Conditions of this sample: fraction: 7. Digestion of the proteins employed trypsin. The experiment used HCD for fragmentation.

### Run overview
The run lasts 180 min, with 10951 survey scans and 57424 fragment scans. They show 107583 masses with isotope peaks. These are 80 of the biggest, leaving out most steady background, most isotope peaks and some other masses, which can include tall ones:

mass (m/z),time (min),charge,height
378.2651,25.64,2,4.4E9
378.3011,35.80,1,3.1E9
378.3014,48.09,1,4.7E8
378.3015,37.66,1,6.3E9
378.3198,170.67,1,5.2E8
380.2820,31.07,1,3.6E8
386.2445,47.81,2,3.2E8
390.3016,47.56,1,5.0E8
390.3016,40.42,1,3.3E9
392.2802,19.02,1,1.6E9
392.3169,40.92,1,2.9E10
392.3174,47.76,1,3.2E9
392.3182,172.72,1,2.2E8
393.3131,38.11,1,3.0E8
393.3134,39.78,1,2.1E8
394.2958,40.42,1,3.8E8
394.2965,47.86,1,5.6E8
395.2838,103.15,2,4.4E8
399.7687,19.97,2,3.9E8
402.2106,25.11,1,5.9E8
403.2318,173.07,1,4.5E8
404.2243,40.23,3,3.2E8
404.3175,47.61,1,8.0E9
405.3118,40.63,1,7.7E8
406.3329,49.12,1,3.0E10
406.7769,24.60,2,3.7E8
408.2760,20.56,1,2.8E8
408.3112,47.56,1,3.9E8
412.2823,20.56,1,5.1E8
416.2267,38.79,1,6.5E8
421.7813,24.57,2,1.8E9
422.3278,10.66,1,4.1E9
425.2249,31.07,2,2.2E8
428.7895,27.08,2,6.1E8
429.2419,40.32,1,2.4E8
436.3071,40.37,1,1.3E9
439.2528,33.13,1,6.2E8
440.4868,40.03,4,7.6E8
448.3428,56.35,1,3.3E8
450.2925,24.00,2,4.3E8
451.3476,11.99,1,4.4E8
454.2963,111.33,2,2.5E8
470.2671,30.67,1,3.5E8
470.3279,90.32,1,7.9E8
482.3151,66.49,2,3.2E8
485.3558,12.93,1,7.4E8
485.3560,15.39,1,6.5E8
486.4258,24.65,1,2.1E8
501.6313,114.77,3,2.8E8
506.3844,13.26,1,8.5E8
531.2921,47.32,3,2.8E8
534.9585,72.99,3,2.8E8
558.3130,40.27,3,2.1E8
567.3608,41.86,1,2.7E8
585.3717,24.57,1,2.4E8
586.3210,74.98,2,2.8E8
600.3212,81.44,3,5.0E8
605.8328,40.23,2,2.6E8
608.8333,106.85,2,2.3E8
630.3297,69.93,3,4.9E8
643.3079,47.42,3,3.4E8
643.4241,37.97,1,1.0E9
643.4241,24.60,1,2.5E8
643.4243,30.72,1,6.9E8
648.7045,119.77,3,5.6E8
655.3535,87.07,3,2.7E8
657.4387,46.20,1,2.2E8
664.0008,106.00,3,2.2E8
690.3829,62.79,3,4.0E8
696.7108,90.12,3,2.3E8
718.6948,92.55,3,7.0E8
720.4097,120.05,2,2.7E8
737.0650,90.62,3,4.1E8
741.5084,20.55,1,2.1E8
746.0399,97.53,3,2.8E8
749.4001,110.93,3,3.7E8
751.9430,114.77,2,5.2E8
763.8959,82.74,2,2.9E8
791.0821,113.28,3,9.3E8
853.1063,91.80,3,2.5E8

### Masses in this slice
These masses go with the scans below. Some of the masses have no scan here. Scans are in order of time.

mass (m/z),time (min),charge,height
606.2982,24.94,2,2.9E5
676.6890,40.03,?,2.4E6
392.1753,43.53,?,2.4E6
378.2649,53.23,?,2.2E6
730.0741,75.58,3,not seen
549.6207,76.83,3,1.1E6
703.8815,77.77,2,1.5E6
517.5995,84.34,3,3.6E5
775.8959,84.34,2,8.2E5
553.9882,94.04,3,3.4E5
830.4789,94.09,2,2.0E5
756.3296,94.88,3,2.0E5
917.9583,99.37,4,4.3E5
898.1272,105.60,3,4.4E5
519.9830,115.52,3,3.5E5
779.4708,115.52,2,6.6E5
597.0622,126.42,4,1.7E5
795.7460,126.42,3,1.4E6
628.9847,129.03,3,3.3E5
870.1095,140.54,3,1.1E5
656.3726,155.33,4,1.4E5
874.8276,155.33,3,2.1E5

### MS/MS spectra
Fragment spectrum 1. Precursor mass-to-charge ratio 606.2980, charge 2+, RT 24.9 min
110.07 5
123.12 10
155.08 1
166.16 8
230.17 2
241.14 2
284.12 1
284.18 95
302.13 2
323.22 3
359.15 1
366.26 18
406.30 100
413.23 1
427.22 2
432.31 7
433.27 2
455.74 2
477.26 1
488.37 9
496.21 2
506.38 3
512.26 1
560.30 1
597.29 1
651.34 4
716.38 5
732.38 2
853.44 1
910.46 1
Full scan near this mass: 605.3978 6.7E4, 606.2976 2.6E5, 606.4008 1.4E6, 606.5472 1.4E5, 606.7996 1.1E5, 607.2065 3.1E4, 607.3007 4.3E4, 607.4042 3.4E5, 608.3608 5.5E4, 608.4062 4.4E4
Leading candidate: (tmtpro)-GAPADHGPEG
Confidence: 0.75
Fragment ions: b5 at 716.38 | H immonium at 110.07 | y3 at 302.13 | b7²⁺ at 455.74 | b6²⁺ at 427.22 | b2 at 433.27 | y5 at 496.21 | b6 at 853.44 | b7 at 910.46 | y3-H2O at 284.12 | prec-H2O²⁺ at 597.29 | y4 at 359.15

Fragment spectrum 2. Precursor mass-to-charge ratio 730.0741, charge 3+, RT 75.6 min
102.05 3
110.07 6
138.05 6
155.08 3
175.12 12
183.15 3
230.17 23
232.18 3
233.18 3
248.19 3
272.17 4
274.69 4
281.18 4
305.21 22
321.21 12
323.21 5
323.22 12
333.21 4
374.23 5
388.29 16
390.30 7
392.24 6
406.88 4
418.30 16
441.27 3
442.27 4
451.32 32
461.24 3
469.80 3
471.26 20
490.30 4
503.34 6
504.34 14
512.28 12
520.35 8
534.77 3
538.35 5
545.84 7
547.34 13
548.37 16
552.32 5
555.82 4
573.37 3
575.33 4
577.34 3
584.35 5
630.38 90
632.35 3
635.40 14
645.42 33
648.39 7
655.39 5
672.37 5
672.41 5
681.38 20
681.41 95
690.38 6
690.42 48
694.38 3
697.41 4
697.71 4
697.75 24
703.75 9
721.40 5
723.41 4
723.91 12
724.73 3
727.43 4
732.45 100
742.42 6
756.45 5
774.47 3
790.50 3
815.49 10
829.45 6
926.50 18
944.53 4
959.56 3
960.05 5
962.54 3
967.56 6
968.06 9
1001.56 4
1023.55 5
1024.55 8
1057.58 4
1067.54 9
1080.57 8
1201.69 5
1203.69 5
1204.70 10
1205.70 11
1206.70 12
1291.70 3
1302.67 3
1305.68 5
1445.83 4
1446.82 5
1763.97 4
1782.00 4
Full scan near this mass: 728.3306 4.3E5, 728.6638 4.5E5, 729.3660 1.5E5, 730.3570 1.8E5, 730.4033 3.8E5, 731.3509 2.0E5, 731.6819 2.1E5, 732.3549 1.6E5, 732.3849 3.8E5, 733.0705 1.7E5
Leading candidate: no confident match

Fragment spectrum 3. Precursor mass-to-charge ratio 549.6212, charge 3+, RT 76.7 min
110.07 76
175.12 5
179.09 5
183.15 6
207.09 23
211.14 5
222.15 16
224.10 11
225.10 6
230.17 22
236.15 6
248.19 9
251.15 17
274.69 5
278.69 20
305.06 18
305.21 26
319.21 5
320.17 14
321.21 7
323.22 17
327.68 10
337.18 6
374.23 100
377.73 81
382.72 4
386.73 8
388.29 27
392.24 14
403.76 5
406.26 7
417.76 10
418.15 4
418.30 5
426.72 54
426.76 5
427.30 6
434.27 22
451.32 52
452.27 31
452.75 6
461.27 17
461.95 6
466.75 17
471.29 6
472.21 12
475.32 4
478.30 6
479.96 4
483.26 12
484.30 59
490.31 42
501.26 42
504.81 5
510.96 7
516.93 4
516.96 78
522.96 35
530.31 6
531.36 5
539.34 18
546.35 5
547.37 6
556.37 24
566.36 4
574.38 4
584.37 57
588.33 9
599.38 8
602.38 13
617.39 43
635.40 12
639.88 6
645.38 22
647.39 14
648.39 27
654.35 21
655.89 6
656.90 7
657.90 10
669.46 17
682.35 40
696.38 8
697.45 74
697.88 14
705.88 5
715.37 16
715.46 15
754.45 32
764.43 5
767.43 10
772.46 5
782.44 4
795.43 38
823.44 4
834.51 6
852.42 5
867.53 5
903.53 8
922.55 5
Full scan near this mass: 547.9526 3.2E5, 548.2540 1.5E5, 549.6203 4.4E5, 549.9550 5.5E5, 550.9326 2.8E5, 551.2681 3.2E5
Leading candidate: (tmtpro)-S(ph)PIIHS(ph)PK(tmtpro)
Confidence: 0.99
Fragment ions: y4-H3PO4²⁺ at 377.73 | prec-H3PO4³⁺ at 516.96 | H immonium at 110.07 | b4-H3PO4 at 697.45 | b3-H3PO4 at 584.37 | y4²⁺ at 426.72 | y1 at 451.32 | y3-H3PO4 at 617.39 | b6-H3PO4²⁺ at 501.26 | b3 at 682.35 | b4 at 795.43 | y4-H3PO4 at 754.45 | intact tag at 305.21 | y5-H3PO4²⁺ at 434.27 | a3 at 654.35 | y7-H3PO4²⁺ at 539.34 | int HS(ph) at 305.06 | int IH at 251.15 | b5²⁺ at 466.75 | y3 at 715.37 | y5²⁺ at 483.26 | b1 at 472.21 | a4 at 767.43 | b5-H3PO4²⁺ at 417.76 | y7²⁺ at 588.33 | b2-H3PO4 at 471.29 | b5-H3PO4 at 834.51 | int PI-CO at 183.15 | y4 at 852.42 | y2²⁺ at 274.69 | int PI at 211.14 | y5-H3PO4 at 867.53 | int IHS(ph) at 418.15

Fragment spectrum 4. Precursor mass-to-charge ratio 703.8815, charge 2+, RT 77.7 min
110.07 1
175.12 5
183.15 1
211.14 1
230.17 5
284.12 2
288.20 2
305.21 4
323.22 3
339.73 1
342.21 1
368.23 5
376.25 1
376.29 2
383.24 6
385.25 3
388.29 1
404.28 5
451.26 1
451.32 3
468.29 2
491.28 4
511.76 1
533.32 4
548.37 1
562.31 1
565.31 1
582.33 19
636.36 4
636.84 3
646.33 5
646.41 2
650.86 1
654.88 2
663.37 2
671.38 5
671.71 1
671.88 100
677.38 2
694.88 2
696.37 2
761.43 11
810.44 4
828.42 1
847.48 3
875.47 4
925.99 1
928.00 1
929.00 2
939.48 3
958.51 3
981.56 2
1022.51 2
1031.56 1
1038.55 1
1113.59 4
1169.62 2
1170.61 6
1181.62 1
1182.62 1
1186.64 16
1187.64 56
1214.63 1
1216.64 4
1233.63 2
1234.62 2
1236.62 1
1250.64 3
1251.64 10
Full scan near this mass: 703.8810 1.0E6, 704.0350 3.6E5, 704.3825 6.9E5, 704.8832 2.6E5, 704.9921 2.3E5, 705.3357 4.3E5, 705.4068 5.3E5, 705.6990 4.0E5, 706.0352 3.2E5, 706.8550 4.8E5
Leading candidate: (tmtpro)-VELDNM(ox)PLR
Confidence: 0.90
Fragment ions: prec-CH4SO²⁺ at 671.88 | y5-CH4SO at 582.33 | b4 at 761.43 | y1 at 175.12 | y3-NH3 at 368.23 | b1 at 404.28 | y5 at 646.33 | b2 at 533.32 | intact tag at 305.21 | y7-CH4SO at 810.44 | b5 at 875.47 | y8-CH4SO at 939.48 | b6-CH4SO at 958.51 | a5 at 847.48 | y3 at 385.25 | a1 at 376.29 | y4-CH4SO at 468.29 | y2 at 288.20 | b6 at 1022.51 | b3 at 646.41 | prec-H2O²⁺ at 694.88 | b8-H2O at 1214.63

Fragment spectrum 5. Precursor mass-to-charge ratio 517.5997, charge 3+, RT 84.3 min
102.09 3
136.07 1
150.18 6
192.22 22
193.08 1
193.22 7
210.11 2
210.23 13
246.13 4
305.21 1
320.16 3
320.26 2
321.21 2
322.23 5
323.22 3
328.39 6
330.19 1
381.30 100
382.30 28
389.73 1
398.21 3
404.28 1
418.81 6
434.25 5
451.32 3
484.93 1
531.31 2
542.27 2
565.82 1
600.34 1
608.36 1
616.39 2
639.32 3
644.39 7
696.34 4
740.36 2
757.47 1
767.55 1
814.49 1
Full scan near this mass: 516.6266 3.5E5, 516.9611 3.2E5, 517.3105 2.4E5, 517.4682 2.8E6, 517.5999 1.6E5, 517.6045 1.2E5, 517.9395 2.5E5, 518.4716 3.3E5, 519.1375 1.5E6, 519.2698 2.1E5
Leading candidate: (tmtpro)-EPLLGPGS(ph)PGSR
Confidence: 0.45
Close rivals: (tmtpro)-EPLLGPGSPGS(ph)R, probability 0.40
Too few site-determining ions to place the modification firmly.
Fragment ions under the best match: b3 at 644.39 | b1 at 434.25 | y8-H3PO4 at 696.34 | y4-H2O at 398.21 | y7-H3PO4²⁺ at 320.16 | y7-H3PO4 at 639.32 | y6-H3PO4 at 542.27 | a3 at 616.39 | b2 at 531.31 | b5 at 814.49 | b4 at 757.47 | intact tag at 305.21

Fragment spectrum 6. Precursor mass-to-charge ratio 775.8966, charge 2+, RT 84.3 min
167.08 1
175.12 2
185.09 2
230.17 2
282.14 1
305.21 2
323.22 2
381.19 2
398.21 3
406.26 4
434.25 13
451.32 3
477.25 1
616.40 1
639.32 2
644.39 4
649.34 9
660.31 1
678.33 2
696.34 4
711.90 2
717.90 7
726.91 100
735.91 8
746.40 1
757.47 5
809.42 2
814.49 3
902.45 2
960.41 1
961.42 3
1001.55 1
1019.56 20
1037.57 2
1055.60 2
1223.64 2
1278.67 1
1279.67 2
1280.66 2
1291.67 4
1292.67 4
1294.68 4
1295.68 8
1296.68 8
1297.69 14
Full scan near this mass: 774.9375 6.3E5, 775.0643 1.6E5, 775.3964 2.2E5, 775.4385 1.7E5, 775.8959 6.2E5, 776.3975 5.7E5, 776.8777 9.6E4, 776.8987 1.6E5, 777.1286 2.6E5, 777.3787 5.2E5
Leading candidate: (tmtpro)-EPLLGPGSPGS(ph)R
Confidence: 0.85
Close rivals: (tmtpro)-EPLLGPGS(ph)PGSR, probability 0.10
Too few site-determining ions to place the modification firmly.
Fragment ions under the best match: prec-H3PO4²⁺ at 726.91 | y11-H3PO4 at 1019.56 | b1 at 434.25 | b4 at 757.47 | y8-H3PO4 at 696.34 | a1 at 406.26 | b3 at 644.39 | y4-H3PO4 at 398.21 | b5 at 814.49 | intact tag at 305.21 | y1 at 175.12 | y9-H3PO4 at 809.42 | b8 at 1055.60 | y7-H3PO4 at 639.32 | int SP at 185.09 | a3 at 616.40 | int SP-H2O at 167.08

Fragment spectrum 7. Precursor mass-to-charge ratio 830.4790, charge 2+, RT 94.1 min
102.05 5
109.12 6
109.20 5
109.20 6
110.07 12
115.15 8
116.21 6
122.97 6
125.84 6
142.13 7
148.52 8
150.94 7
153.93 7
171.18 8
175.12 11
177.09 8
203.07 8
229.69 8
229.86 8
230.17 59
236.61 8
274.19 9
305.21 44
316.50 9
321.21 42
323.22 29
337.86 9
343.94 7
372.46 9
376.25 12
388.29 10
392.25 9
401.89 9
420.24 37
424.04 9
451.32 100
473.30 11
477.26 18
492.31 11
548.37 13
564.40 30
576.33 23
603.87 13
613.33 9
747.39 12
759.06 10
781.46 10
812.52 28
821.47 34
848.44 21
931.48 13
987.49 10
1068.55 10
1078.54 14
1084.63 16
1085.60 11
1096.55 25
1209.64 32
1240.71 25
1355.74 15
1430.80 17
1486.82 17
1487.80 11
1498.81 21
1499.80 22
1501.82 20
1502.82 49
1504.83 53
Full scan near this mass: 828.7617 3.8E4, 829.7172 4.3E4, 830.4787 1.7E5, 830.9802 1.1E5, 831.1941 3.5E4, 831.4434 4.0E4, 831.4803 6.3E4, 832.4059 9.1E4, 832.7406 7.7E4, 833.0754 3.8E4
Leading candidate: (tmtpro)-DGVGNTTFLK(tmtpro)
Confidence: 0.99
Fragment ions: y1 at 451.32 | intact tag at 305.21 | b1 at 420.24 | prec-H2O²⁺ at 821.47 | b9 at 1209.64 | y2 at 564.40 | y4 at 812.52 | y9 at 1240.71 | b8 at 1096.55 | b3 at 576.33 | b6 at 848.44 | b2 at 477.26 | y7 at 1084.63 | b8-H2O at 1078.54 | b7-H2O at 931.48 | b5 at 747.39 | a8 at 1068.55 | a1 at 392.25

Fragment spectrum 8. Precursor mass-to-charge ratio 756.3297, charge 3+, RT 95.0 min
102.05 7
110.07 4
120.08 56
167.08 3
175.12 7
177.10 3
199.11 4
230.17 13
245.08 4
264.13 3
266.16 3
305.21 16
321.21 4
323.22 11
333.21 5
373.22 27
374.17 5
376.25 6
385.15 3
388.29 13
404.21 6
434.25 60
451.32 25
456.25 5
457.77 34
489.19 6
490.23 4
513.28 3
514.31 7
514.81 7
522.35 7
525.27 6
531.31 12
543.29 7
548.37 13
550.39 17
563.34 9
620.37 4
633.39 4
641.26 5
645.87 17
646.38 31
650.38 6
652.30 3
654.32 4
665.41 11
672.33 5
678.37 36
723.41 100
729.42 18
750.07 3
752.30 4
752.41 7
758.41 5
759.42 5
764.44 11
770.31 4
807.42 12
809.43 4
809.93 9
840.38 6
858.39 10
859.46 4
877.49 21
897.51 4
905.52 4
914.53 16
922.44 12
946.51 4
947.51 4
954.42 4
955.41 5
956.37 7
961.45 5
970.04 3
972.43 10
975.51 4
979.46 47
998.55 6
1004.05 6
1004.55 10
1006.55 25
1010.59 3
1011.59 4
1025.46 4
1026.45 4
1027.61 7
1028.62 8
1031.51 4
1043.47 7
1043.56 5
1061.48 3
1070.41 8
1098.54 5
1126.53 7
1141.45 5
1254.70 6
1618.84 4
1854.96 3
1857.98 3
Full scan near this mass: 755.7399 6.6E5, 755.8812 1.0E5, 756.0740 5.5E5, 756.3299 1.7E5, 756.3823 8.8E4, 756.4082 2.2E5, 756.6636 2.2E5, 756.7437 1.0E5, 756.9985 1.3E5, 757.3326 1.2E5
Leading candidate: (tmtpro)-EPFEDGFANGEEST(ph)PTR
Confidence: 0.95
Fragment ions: b1 at 434.25 | F immonium at 120.08 | b6 at 979.46 | b3 at 678.37 | y3 at 373.22 | intact tag at 305.21 | b5 at 922.44 | b4 at 807.42 | b2 at 531.31 | y9-H3PO4 at 972.43 | y8-H3PO4 at 858.39 | y9 at 1070.41 | b7 at 1126.53 | y8 at 956.37 | y1 at 175.12 | y5-H3PO4 at 543.29 | E immonium at 102.05 | y10-H3PO4 at 1043.47 | int PFED at 489.19 | a3 at 650.38 | y5 at 641.26 | y10 at 1141.45 | y6-H3PO4 at 672.33 | int PFE at 374.17 | y4-H3PO4 at 456.25 | b6-H2O at 961.45 | a7 at 1098.54 | y6-H2O at 752.30 | y6 at 770.31

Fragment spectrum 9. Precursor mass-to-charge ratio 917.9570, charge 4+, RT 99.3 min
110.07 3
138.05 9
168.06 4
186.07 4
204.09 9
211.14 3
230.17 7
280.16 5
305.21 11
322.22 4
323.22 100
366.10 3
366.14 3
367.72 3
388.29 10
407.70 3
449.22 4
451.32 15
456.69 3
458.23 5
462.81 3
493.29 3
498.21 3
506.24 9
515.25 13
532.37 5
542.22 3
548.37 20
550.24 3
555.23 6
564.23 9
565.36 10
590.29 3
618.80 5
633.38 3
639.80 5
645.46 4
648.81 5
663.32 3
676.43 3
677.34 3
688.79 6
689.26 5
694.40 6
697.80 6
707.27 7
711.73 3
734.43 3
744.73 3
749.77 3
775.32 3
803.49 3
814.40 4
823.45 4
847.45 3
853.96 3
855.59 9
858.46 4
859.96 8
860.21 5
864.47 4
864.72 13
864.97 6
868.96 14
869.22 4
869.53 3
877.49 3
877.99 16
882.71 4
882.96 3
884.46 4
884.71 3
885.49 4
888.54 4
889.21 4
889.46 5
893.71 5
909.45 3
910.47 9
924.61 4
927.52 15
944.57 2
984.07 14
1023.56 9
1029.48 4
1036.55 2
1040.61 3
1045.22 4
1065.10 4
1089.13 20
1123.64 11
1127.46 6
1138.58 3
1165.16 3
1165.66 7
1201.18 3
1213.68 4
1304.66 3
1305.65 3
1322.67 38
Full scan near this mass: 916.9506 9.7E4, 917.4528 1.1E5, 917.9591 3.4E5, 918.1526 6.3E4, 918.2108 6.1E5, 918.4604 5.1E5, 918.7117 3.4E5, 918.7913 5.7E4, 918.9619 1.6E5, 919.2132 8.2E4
Leading candidate: (tmtpro)-TSS(ph)DHTNPTS(ph)PLLVK(tmtpro)PSDLSEENK(tmtpro)
Confidence: 0.80
Close rivals: (tmtpro)-T(ph)SSDHTNPTS(ph)PLLVK(tmtpro)PSDLSEENK(tmtpro), probability 0.10; (tmtpro)-TS(ph)SDHTNPTS(ph)PLLVK(tmtpro)PSDLSEENK(tmtpro), probability 0.05
Too few site-determining ions to place the modification firmly.
Fragment ions under the best match: y9 at 1322.67 | y14²⁺ at 1089.13 | y10²⁺ at 877.99 | y1 at 451.32 | y11²⁺ at 927.52 | y12²⁺ at 984.07 | b7-H3PO4²⁺ at 515.25 | intact tag at 305.21 | y15-H3PO4²⁺ at 1123.64 | y2 at 565.36 | y5 at 910.47 | b7²⁺ at 564.23 | y6 at 1023.56 | int PLLVK(tmtpro) at 855.59 | b7-H2O²⁺ at 555.23 | y3 at 694.40 | b7 at 1127.46 | b10-H3PO4²⁺ at 697.80 | b6-H3PO4²⁺ at 458.23 | b7-H3PO4 at 1029.48 | y4 at 823.45 | int LVK(tmtpro) at 645.46 | b5-H3PO4 at 814.40 | b2 at 493.29 | y7 at 1138.58 | y9-NH3 at 1305.65 | y9-H2O at 1304.66 | b4-H3PO4 at 677.34 | H immonium at 110.07 | y13²⁺ at 1040.61 | b5²⁺ at 456.69 | int PTS(ph) at 366.10 | b4 at 775.32 | b5-H3PO4²⁺ at 407.70 | b6-H2O²⁺ at 498.21

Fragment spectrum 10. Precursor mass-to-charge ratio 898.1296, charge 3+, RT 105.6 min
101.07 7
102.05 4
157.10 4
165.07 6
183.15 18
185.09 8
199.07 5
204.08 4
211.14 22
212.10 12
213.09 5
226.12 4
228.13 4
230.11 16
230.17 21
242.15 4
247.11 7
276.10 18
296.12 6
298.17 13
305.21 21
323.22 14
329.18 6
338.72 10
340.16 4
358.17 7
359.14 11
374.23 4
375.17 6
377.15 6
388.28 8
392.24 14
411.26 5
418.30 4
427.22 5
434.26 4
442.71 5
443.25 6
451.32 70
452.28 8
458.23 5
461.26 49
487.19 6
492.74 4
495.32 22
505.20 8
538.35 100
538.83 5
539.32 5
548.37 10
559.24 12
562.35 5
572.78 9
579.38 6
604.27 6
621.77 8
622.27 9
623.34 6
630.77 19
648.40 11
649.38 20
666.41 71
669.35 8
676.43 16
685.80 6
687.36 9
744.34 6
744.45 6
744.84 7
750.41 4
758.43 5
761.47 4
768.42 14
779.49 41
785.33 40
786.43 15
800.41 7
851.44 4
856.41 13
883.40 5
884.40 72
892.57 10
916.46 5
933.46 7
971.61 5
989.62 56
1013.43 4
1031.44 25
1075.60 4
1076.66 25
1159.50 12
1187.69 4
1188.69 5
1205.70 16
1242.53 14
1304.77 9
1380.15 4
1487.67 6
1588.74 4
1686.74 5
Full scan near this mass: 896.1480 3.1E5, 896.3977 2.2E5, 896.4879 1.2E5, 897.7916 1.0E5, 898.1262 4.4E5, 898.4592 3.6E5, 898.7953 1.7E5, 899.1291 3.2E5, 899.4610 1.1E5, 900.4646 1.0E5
Leading candidate: (tmtpro)-SS(ph)PEVM(ox)QTQVESPLLQSK(tmtpro)
Confidence: 0.98
Fragment ions: y2 at 538.35 | b5 at 884.40 | y3 at 666.41 | y1 at 451.32 | y6 at 989.62 | b2-H3PO4 at 461.26 | y4 at 779.49 | b4 at 785.33 | y7 at 1076.66 | b6 at 1031.44 | y6²⁺ at 495.32 | int PL at 211.14 | intact tag at 305.21 | y3-NH3 at 649.38 | int M(ox)Q at 276.10 | int PL-CO at 183.15 | int QT at 230.11 | y8 at 1205.70 | b5-H3PO4 at 786.43 | b1 at 392.24 | b8-H2O at 1242.53 | a5 at 856.41 | int SPL at 298.17 | b2 at 559.24 | int QT-H2O at 212.10 | b7 at 1159.50 | y3-H2O at 648.40 | int M(ox)QT-H2O at 359.14 | y5 at 892.57 | y9 at 1304.77 | b4-H3PO4 at 687.36 | int PLLQ at 452.28 | int M(ox)QTQ at 505.20 | int SP at 185.09 | Q immonium at 101.07 | int VM(ox) at 247.11 | int QTQ at 358.17 | b6-H3PO4 at 933.46 | b10 at 1487.67 | int M(ox)QT at 377.15 | int TQV at 329.18 | int VM(ox)Q at 375.17 | y7²⁺ at 538.83 | y11-H2O²⁺ at 758.43 | int PLLQS at 539.32 | int ESPL at 427.22 | int SPLL at 411.26 | y6-H2O at 971.61 | y8-H2O isotope at 1188.69 | int QTQ-H2O at 340.16 | int LQ at 242.15 | b6-H2O at 1013.43 | int SP-CO at 157.10 | y4-H2O at 761.47 | int QV at 228.13 | E immonium at 102.05 | y8-H2O at 1187.69

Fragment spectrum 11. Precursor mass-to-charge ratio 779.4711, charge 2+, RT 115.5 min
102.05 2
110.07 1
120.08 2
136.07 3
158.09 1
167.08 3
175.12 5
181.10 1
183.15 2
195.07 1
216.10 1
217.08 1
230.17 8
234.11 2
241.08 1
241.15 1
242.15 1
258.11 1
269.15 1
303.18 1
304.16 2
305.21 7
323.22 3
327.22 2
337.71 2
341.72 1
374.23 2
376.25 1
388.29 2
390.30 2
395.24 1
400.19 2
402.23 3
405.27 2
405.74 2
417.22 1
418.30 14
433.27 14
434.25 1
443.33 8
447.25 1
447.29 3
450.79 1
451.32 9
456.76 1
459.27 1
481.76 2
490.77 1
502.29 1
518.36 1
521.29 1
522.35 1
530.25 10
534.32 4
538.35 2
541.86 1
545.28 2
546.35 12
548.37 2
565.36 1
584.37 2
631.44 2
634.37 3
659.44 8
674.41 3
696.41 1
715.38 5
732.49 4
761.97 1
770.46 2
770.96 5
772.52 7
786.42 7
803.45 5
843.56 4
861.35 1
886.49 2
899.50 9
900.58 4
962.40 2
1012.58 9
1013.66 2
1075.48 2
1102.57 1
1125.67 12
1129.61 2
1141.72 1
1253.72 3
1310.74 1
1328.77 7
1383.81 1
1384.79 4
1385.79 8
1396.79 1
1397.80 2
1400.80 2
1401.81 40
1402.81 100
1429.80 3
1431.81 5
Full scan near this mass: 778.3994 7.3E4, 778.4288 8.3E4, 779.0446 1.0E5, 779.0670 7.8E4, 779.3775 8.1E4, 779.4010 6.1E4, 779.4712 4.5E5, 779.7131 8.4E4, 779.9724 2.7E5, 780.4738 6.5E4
Leading candidate: (tmtpro)-QLLLAGLQNAGR
Confidence: 0.99
Fragment ions: b1 at 433.27 | b2 at 546.35 | y11 at 1125.67 | y9 at 899.50 | y10 at 1012.58 | b3 at 659.44 | y8 at 786.42 | intact tag at 305.21 | b4 at 772.52 | y7 at 715.38 | y1 at 175.12 | prec-NH3²⁺ at 770.96 | b5 at 843.56 | b6 at 900.58 | b7 at 1013.66 | prec-H2O²⁺ at 770.46 | a1 at 405.27 | a3 at 631.44 | y5 at 545.28 | y4-NH3 at 400.19 | b8 at 1141.72 | y3 at 303.18 | y4 at 417.22 | a2 at 518.36 | y1-NH3 at 158.09 | int LAG at 242.15 | b11 at 1383.81

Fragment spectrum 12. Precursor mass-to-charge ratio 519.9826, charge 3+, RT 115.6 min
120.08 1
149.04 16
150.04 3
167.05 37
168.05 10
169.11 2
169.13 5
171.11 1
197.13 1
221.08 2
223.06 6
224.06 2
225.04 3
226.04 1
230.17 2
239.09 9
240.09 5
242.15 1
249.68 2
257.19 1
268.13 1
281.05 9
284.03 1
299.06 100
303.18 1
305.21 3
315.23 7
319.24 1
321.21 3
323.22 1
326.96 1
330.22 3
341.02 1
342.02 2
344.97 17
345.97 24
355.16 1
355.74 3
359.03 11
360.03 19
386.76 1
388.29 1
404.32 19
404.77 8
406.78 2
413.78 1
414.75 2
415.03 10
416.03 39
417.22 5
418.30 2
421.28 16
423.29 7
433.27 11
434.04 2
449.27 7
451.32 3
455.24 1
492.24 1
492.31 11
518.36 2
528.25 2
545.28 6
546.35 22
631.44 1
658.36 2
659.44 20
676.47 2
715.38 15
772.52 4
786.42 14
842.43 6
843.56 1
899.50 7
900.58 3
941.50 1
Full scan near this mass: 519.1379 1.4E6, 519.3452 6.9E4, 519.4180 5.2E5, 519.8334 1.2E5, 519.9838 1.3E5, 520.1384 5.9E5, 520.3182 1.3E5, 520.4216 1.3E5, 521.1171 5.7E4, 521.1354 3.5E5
The same neutral mass as scan 11, at another charge and at about the same time. Recurring here: that scan's b5, b6, y3, y4, y5, y7, y8 and y9.
Leading candidate: (tmtpro)-QLLLAGLQNAGR
Confidence: 0.99
Fragment ions: b2 at 546.35 | b3 at 659.44 | y7 at 715.38 | y8 at 786.42 | b1 at 433.27 | y9 at 899.50 | y5 at 545.28 | y4 at 417.22 | b4 at 772.52 | b6 at 900.58 | intact tag at 305.21 | y6 at 658.36 | a2 at 518.36 | y5-NH3 at 528.25 | y3 at 303.18 | b5 at 843.56 | a3 at 631.44

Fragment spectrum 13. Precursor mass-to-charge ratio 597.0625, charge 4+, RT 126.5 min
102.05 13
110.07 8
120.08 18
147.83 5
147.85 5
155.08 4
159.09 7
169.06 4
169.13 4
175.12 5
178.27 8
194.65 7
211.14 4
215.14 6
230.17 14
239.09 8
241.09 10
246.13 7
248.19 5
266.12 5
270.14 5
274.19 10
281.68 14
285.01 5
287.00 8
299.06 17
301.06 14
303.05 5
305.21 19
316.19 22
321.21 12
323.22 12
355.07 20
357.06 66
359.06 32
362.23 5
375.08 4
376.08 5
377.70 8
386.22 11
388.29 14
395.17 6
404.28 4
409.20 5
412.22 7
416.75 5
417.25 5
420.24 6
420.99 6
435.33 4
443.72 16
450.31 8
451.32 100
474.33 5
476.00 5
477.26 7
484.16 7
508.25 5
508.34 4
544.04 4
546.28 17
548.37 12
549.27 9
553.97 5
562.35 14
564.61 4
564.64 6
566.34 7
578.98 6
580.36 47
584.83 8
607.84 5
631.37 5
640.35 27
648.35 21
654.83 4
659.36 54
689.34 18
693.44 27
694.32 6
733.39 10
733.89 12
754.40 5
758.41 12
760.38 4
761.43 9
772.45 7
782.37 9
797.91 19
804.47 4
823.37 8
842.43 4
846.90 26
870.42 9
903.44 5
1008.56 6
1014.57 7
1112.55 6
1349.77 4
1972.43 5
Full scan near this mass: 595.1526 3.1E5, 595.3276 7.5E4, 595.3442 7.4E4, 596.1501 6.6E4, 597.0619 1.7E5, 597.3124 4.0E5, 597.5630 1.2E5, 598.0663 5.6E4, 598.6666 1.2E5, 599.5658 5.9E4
Leading candidate: (tmtpro)-GDS(ph)LILEHQWELEK(tmtpro)
Confidence: 0.99
Fragment ions: y1 at 451.32 | b4-H3PO4 at 659.36 | y2 at 580.36 | b9-H3PO4²⁺ at 640.35 | y3 at 693.44 | b11²⁺ at 846.90 | b11-H3PO4²⁺ at 797.91 | intact tag at 305.21 | b9²⁺ at 689.34 | b3-H3PO4 at 546.28 | y2-H2O²⁺ at 281.68 | y2-H2O at 562.35 | E immonium at 102.05 | y9²⁺ at 758.41 | b10-H3PO4²⁺ isotope at 733.89 | b10-H3PO4²⁺ at 733.39 | b10²⁺ at 782.37 | b5 at 870.42 | H immonium at 110.07 | b5-H3PO4 at 772.45 | b2 at 477.26 | b7-H3PO4 at 1014.57 | W immonium at 159.09 | b7 at 1112.55 | int EHQ at 395.17 | y5 at 1008.56 | int HQ at 266.12 | b1 at 362.23 | int LEHQ at 508.25 | b12²⁺ at 903.44 | y4-H2O at 804.47 | a5 at 842.43

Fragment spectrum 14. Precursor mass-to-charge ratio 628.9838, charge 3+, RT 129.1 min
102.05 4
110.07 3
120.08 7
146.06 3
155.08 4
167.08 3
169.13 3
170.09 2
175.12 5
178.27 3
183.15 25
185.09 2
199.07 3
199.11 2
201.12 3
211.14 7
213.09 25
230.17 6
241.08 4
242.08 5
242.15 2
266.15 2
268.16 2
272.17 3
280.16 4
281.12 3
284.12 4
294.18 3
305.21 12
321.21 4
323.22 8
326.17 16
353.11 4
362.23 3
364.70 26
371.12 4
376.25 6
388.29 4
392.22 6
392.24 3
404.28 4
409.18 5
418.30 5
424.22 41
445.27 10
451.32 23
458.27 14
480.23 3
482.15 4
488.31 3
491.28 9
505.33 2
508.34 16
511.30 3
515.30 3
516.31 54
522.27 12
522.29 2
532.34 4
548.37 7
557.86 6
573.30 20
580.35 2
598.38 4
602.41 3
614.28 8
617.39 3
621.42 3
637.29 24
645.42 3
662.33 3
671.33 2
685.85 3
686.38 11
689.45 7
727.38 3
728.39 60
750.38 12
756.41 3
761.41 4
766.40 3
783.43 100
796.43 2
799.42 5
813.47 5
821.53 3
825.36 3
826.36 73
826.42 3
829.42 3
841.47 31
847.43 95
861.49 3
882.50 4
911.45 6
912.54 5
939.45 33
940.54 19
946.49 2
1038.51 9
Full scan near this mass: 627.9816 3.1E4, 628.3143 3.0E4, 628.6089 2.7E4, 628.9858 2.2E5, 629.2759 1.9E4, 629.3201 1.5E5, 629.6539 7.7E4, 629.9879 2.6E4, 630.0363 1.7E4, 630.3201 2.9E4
Leading candidate: (tmtpro)-AS(ph)APDLVPLDLSM(ox)R
Confidence: 0.98
Fragment ions: y7-CH4SO at 783.43 | y7 at 847.43 | b5 at 826.36 | b5-H3PO4 at 728.39 | b3-H3PO4 at 516.31 | y7²⁺ at 424.22 | b6 at 939.45 | b6-H3PO4 at 841.47 | int PL-CO at 183.15 | int PD at 213.09 | y5 at 637.29 | y5-CH4SO at 573.30 | b7-H3PO4 at 940.54 | int PDL at 326.17 | y4-CH4SO at 458.27 | y4 at 522.27 | y6 at 750.38 | intact tag at 305.21 | y6-CH4SO at 686.38 | b2-H3PO4 at 445.27 | b7 at 1038.51 | b3 at 614.28 | int PL at 211.14 | y7-CH4SO²⁺ at 392.22 | b1 at 376.25 | a6 at 911.45 | y3 at 409.18 | y1 at 175.12 | int APD at 284.12 | y8-CH4SO at 882.50 | y7-H2O at 829.42 | int LS at 201.12 | int PD-CO at 185.09 | y8 at 946.49

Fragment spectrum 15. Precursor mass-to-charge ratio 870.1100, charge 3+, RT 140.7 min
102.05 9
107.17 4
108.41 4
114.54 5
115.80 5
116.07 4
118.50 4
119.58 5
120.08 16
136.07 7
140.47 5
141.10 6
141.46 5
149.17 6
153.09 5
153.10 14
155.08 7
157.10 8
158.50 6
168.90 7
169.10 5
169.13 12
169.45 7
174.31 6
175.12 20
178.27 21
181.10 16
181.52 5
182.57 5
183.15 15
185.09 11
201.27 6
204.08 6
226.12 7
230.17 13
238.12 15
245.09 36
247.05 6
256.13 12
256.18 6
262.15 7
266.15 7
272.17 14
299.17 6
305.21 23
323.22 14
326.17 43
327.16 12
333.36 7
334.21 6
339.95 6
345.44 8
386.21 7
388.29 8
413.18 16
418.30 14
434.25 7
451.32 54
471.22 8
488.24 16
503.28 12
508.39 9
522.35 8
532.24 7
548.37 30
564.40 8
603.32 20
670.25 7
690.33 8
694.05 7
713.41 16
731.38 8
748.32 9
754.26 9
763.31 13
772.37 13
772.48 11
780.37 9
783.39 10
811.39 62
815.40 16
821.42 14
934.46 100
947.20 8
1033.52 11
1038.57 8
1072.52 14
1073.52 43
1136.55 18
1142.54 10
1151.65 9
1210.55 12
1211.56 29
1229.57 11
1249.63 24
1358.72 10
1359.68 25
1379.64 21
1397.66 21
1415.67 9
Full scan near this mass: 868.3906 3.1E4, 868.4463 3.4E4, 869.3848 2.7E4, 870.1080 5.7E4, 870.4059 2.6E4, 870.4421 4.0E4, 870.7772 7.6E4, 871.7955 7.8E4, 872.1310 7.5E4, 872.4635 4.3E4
Leading candidate: (tmtpro)-ES(ph)PIPIDIPSAAVPSYVPESR
Confidence: 0.98
Fragment ions: y8 at 934.46 | b4 at 811.39 | int PID at 326.17 | y13 at 1359.68 | b8 at 1249.63 | intact tag at 305.21 | y1 at 175.12 | b7 at 1136.55 | y4 at 488.24 | b4-H3PO4 at 713.41 | int PSA-H2O at 238.12 | int PSA at 256.13 | int PSAA at 327.16 | b2-H3PO4 at 503.28 | y9 at 1033.52 | a4 at 783.39 | b8-H3PO4 at 1151.65 | E immonium at 102.05 | b7-H3PO4 at 1038.57 | y4-NH3 at 471.22 | y2 at 262.15 | Y immonium at 136.07 | b1 at 434.25

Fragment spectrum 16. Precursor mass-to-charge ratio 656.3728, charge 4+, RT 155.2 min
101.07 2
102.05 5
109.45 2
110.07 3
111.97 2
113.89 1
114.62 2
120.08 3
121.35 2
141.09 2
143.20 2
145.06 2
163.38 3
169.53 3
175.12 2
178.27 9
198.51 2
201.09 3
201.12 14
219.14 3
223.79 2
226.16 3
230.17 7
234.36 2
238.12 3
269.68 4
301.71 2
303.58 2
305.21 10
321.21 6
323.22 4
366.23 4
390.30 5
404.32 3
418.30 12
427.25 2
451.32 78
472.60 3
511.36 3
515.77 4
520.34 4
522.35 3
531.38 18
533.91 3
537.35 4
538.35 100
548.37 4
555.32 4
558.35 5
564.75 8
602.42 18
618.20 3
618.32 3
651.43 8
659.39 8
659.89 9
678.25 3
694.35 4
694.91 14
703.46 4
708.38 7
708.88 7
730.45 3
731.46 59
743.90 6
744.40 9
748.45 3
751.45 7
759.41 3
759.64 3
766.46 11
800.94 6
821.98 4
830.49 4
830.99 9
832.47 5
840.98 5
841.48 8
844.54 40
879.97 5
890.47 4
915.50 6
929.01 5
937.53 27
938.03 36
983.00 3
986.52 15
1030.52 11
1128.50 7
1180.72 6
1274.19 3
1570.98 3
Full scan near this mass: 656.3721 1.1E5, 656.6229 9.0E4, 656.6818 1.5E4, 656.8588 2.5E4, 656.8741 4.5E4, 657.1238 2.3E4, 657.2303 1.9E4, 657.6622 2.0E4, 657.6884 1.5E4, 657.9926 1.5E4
Leading candidate: (tmtpro)-LLAELPAS(ph)VHALTGVDLSK(tmtpro)
Confidence: 0.95
Fragment ions: y2 at 538.35 | y1 at 451.32 | b4 at 731.46 | b5 at 844.54 | b16-H3PO4²⁺ isotope at 938.03 | b16-H3PO4²⁺ at 937.53 | b3 at 602.42 | b2 at 531.38 | b16²⁺ at 986.52 | int LS at 201.12 | b11-H3PO4²⁺ at 694.91 | b1 at 418.30 | y4 at 766.46 | intact tag at 305.21 | b10-H3PO4²⁺ isotope at 659.89 | b11²⁺ isotope at 744.40 | y3 at 651.43 | b10-H3PO4²⁺ at 659.39 | y14-H3PO4²⁺ isotope at 841.48 | b12-H3PO4²⁺ at 751.45 | b10²⁺ isotope at 708.88 | b10²⁺ at 708.38 | b9-H3PO4 at 1180.72 | b11²⁺ at 743.90 | a1 at 390.30 | b15²⁺ at 929.01 | y14-H3PO4²⁺ at 840.98 | E immonium at 102.05 | y2-H2O at 520.34 | b14-H3PO4²⁺ at 830.49 | a4 at 703.46 | y2²⁺ at 269.68 | y4-H2O at 748.45 | y1²⁺ at 226.16 | H immonium at 110.07 | int AE at 201.09

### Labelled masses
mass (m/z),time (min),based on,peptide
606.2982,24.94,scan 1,(tmtpro)-GAPADHGPEG (uncertain)
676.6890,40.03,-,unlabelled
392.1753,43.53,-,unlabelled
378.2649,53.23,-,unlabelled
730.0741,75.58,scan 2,unlabelled
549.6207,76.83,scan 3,(tmtpro)-S(ph)PIIHS(ph)PK(tmtpro)
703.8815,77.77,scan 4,(tmtpro)-VELDNM(ox)PLR
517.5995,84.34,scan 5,(tmtpro)-EPLLGPGS(ph)PGSR (site uncertain)
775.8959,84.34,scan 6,(tmtpro)-EPLLGPGSPGS(ph)R (site uncertain)
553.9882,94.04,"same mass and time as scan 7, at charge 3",(tmtpro)-DGVGNTTFLK(tmtpro)
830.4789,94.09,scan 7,(tmtpro)-DGVGNTTFLK(tmtpro)
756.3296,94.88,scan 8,(tmtpro)-EPFEDGFANGEEST(ph)PTR
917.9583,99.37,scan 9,(tmtpro)-TSS(ph)DHTNPTS(ph)PLLVK(tmtpro)PSDLSEENK(tmtpro) (site uncertain)
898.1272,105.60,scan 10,(tmtpro)-SS(ph)PEVM(ox)QTQVESPLLQSK(tmtpro)
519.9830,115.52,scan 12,(tmtpro)-QLLLAGLQNAGR
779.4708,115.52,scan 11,(tmtpro)-QLLLAGLQNAGR
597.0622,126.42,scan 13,(tmtpro)-GDS(ph)LILEHQWELEK(tmtpro)
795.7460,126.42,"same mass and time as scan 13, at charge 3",(tmtpro)-GDS(ph)LILEHQWELEK(tmtpro)
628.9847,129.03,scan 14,(tmtpro)-AS(ph)APDLVPLDLSM(ox)R
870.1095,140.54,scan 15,(tmtpro)-ES(ph)PIPIDIPSAAVPSYVPESR
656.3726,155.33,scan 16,(tmtpro)-LLAELPAS(ph)VHALTGVDLSK(tmtpro)
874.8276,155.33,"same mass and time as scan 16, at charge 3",(tmtpro)-LLAELPAS(ph)VHALTGVDLSK(tmtpro)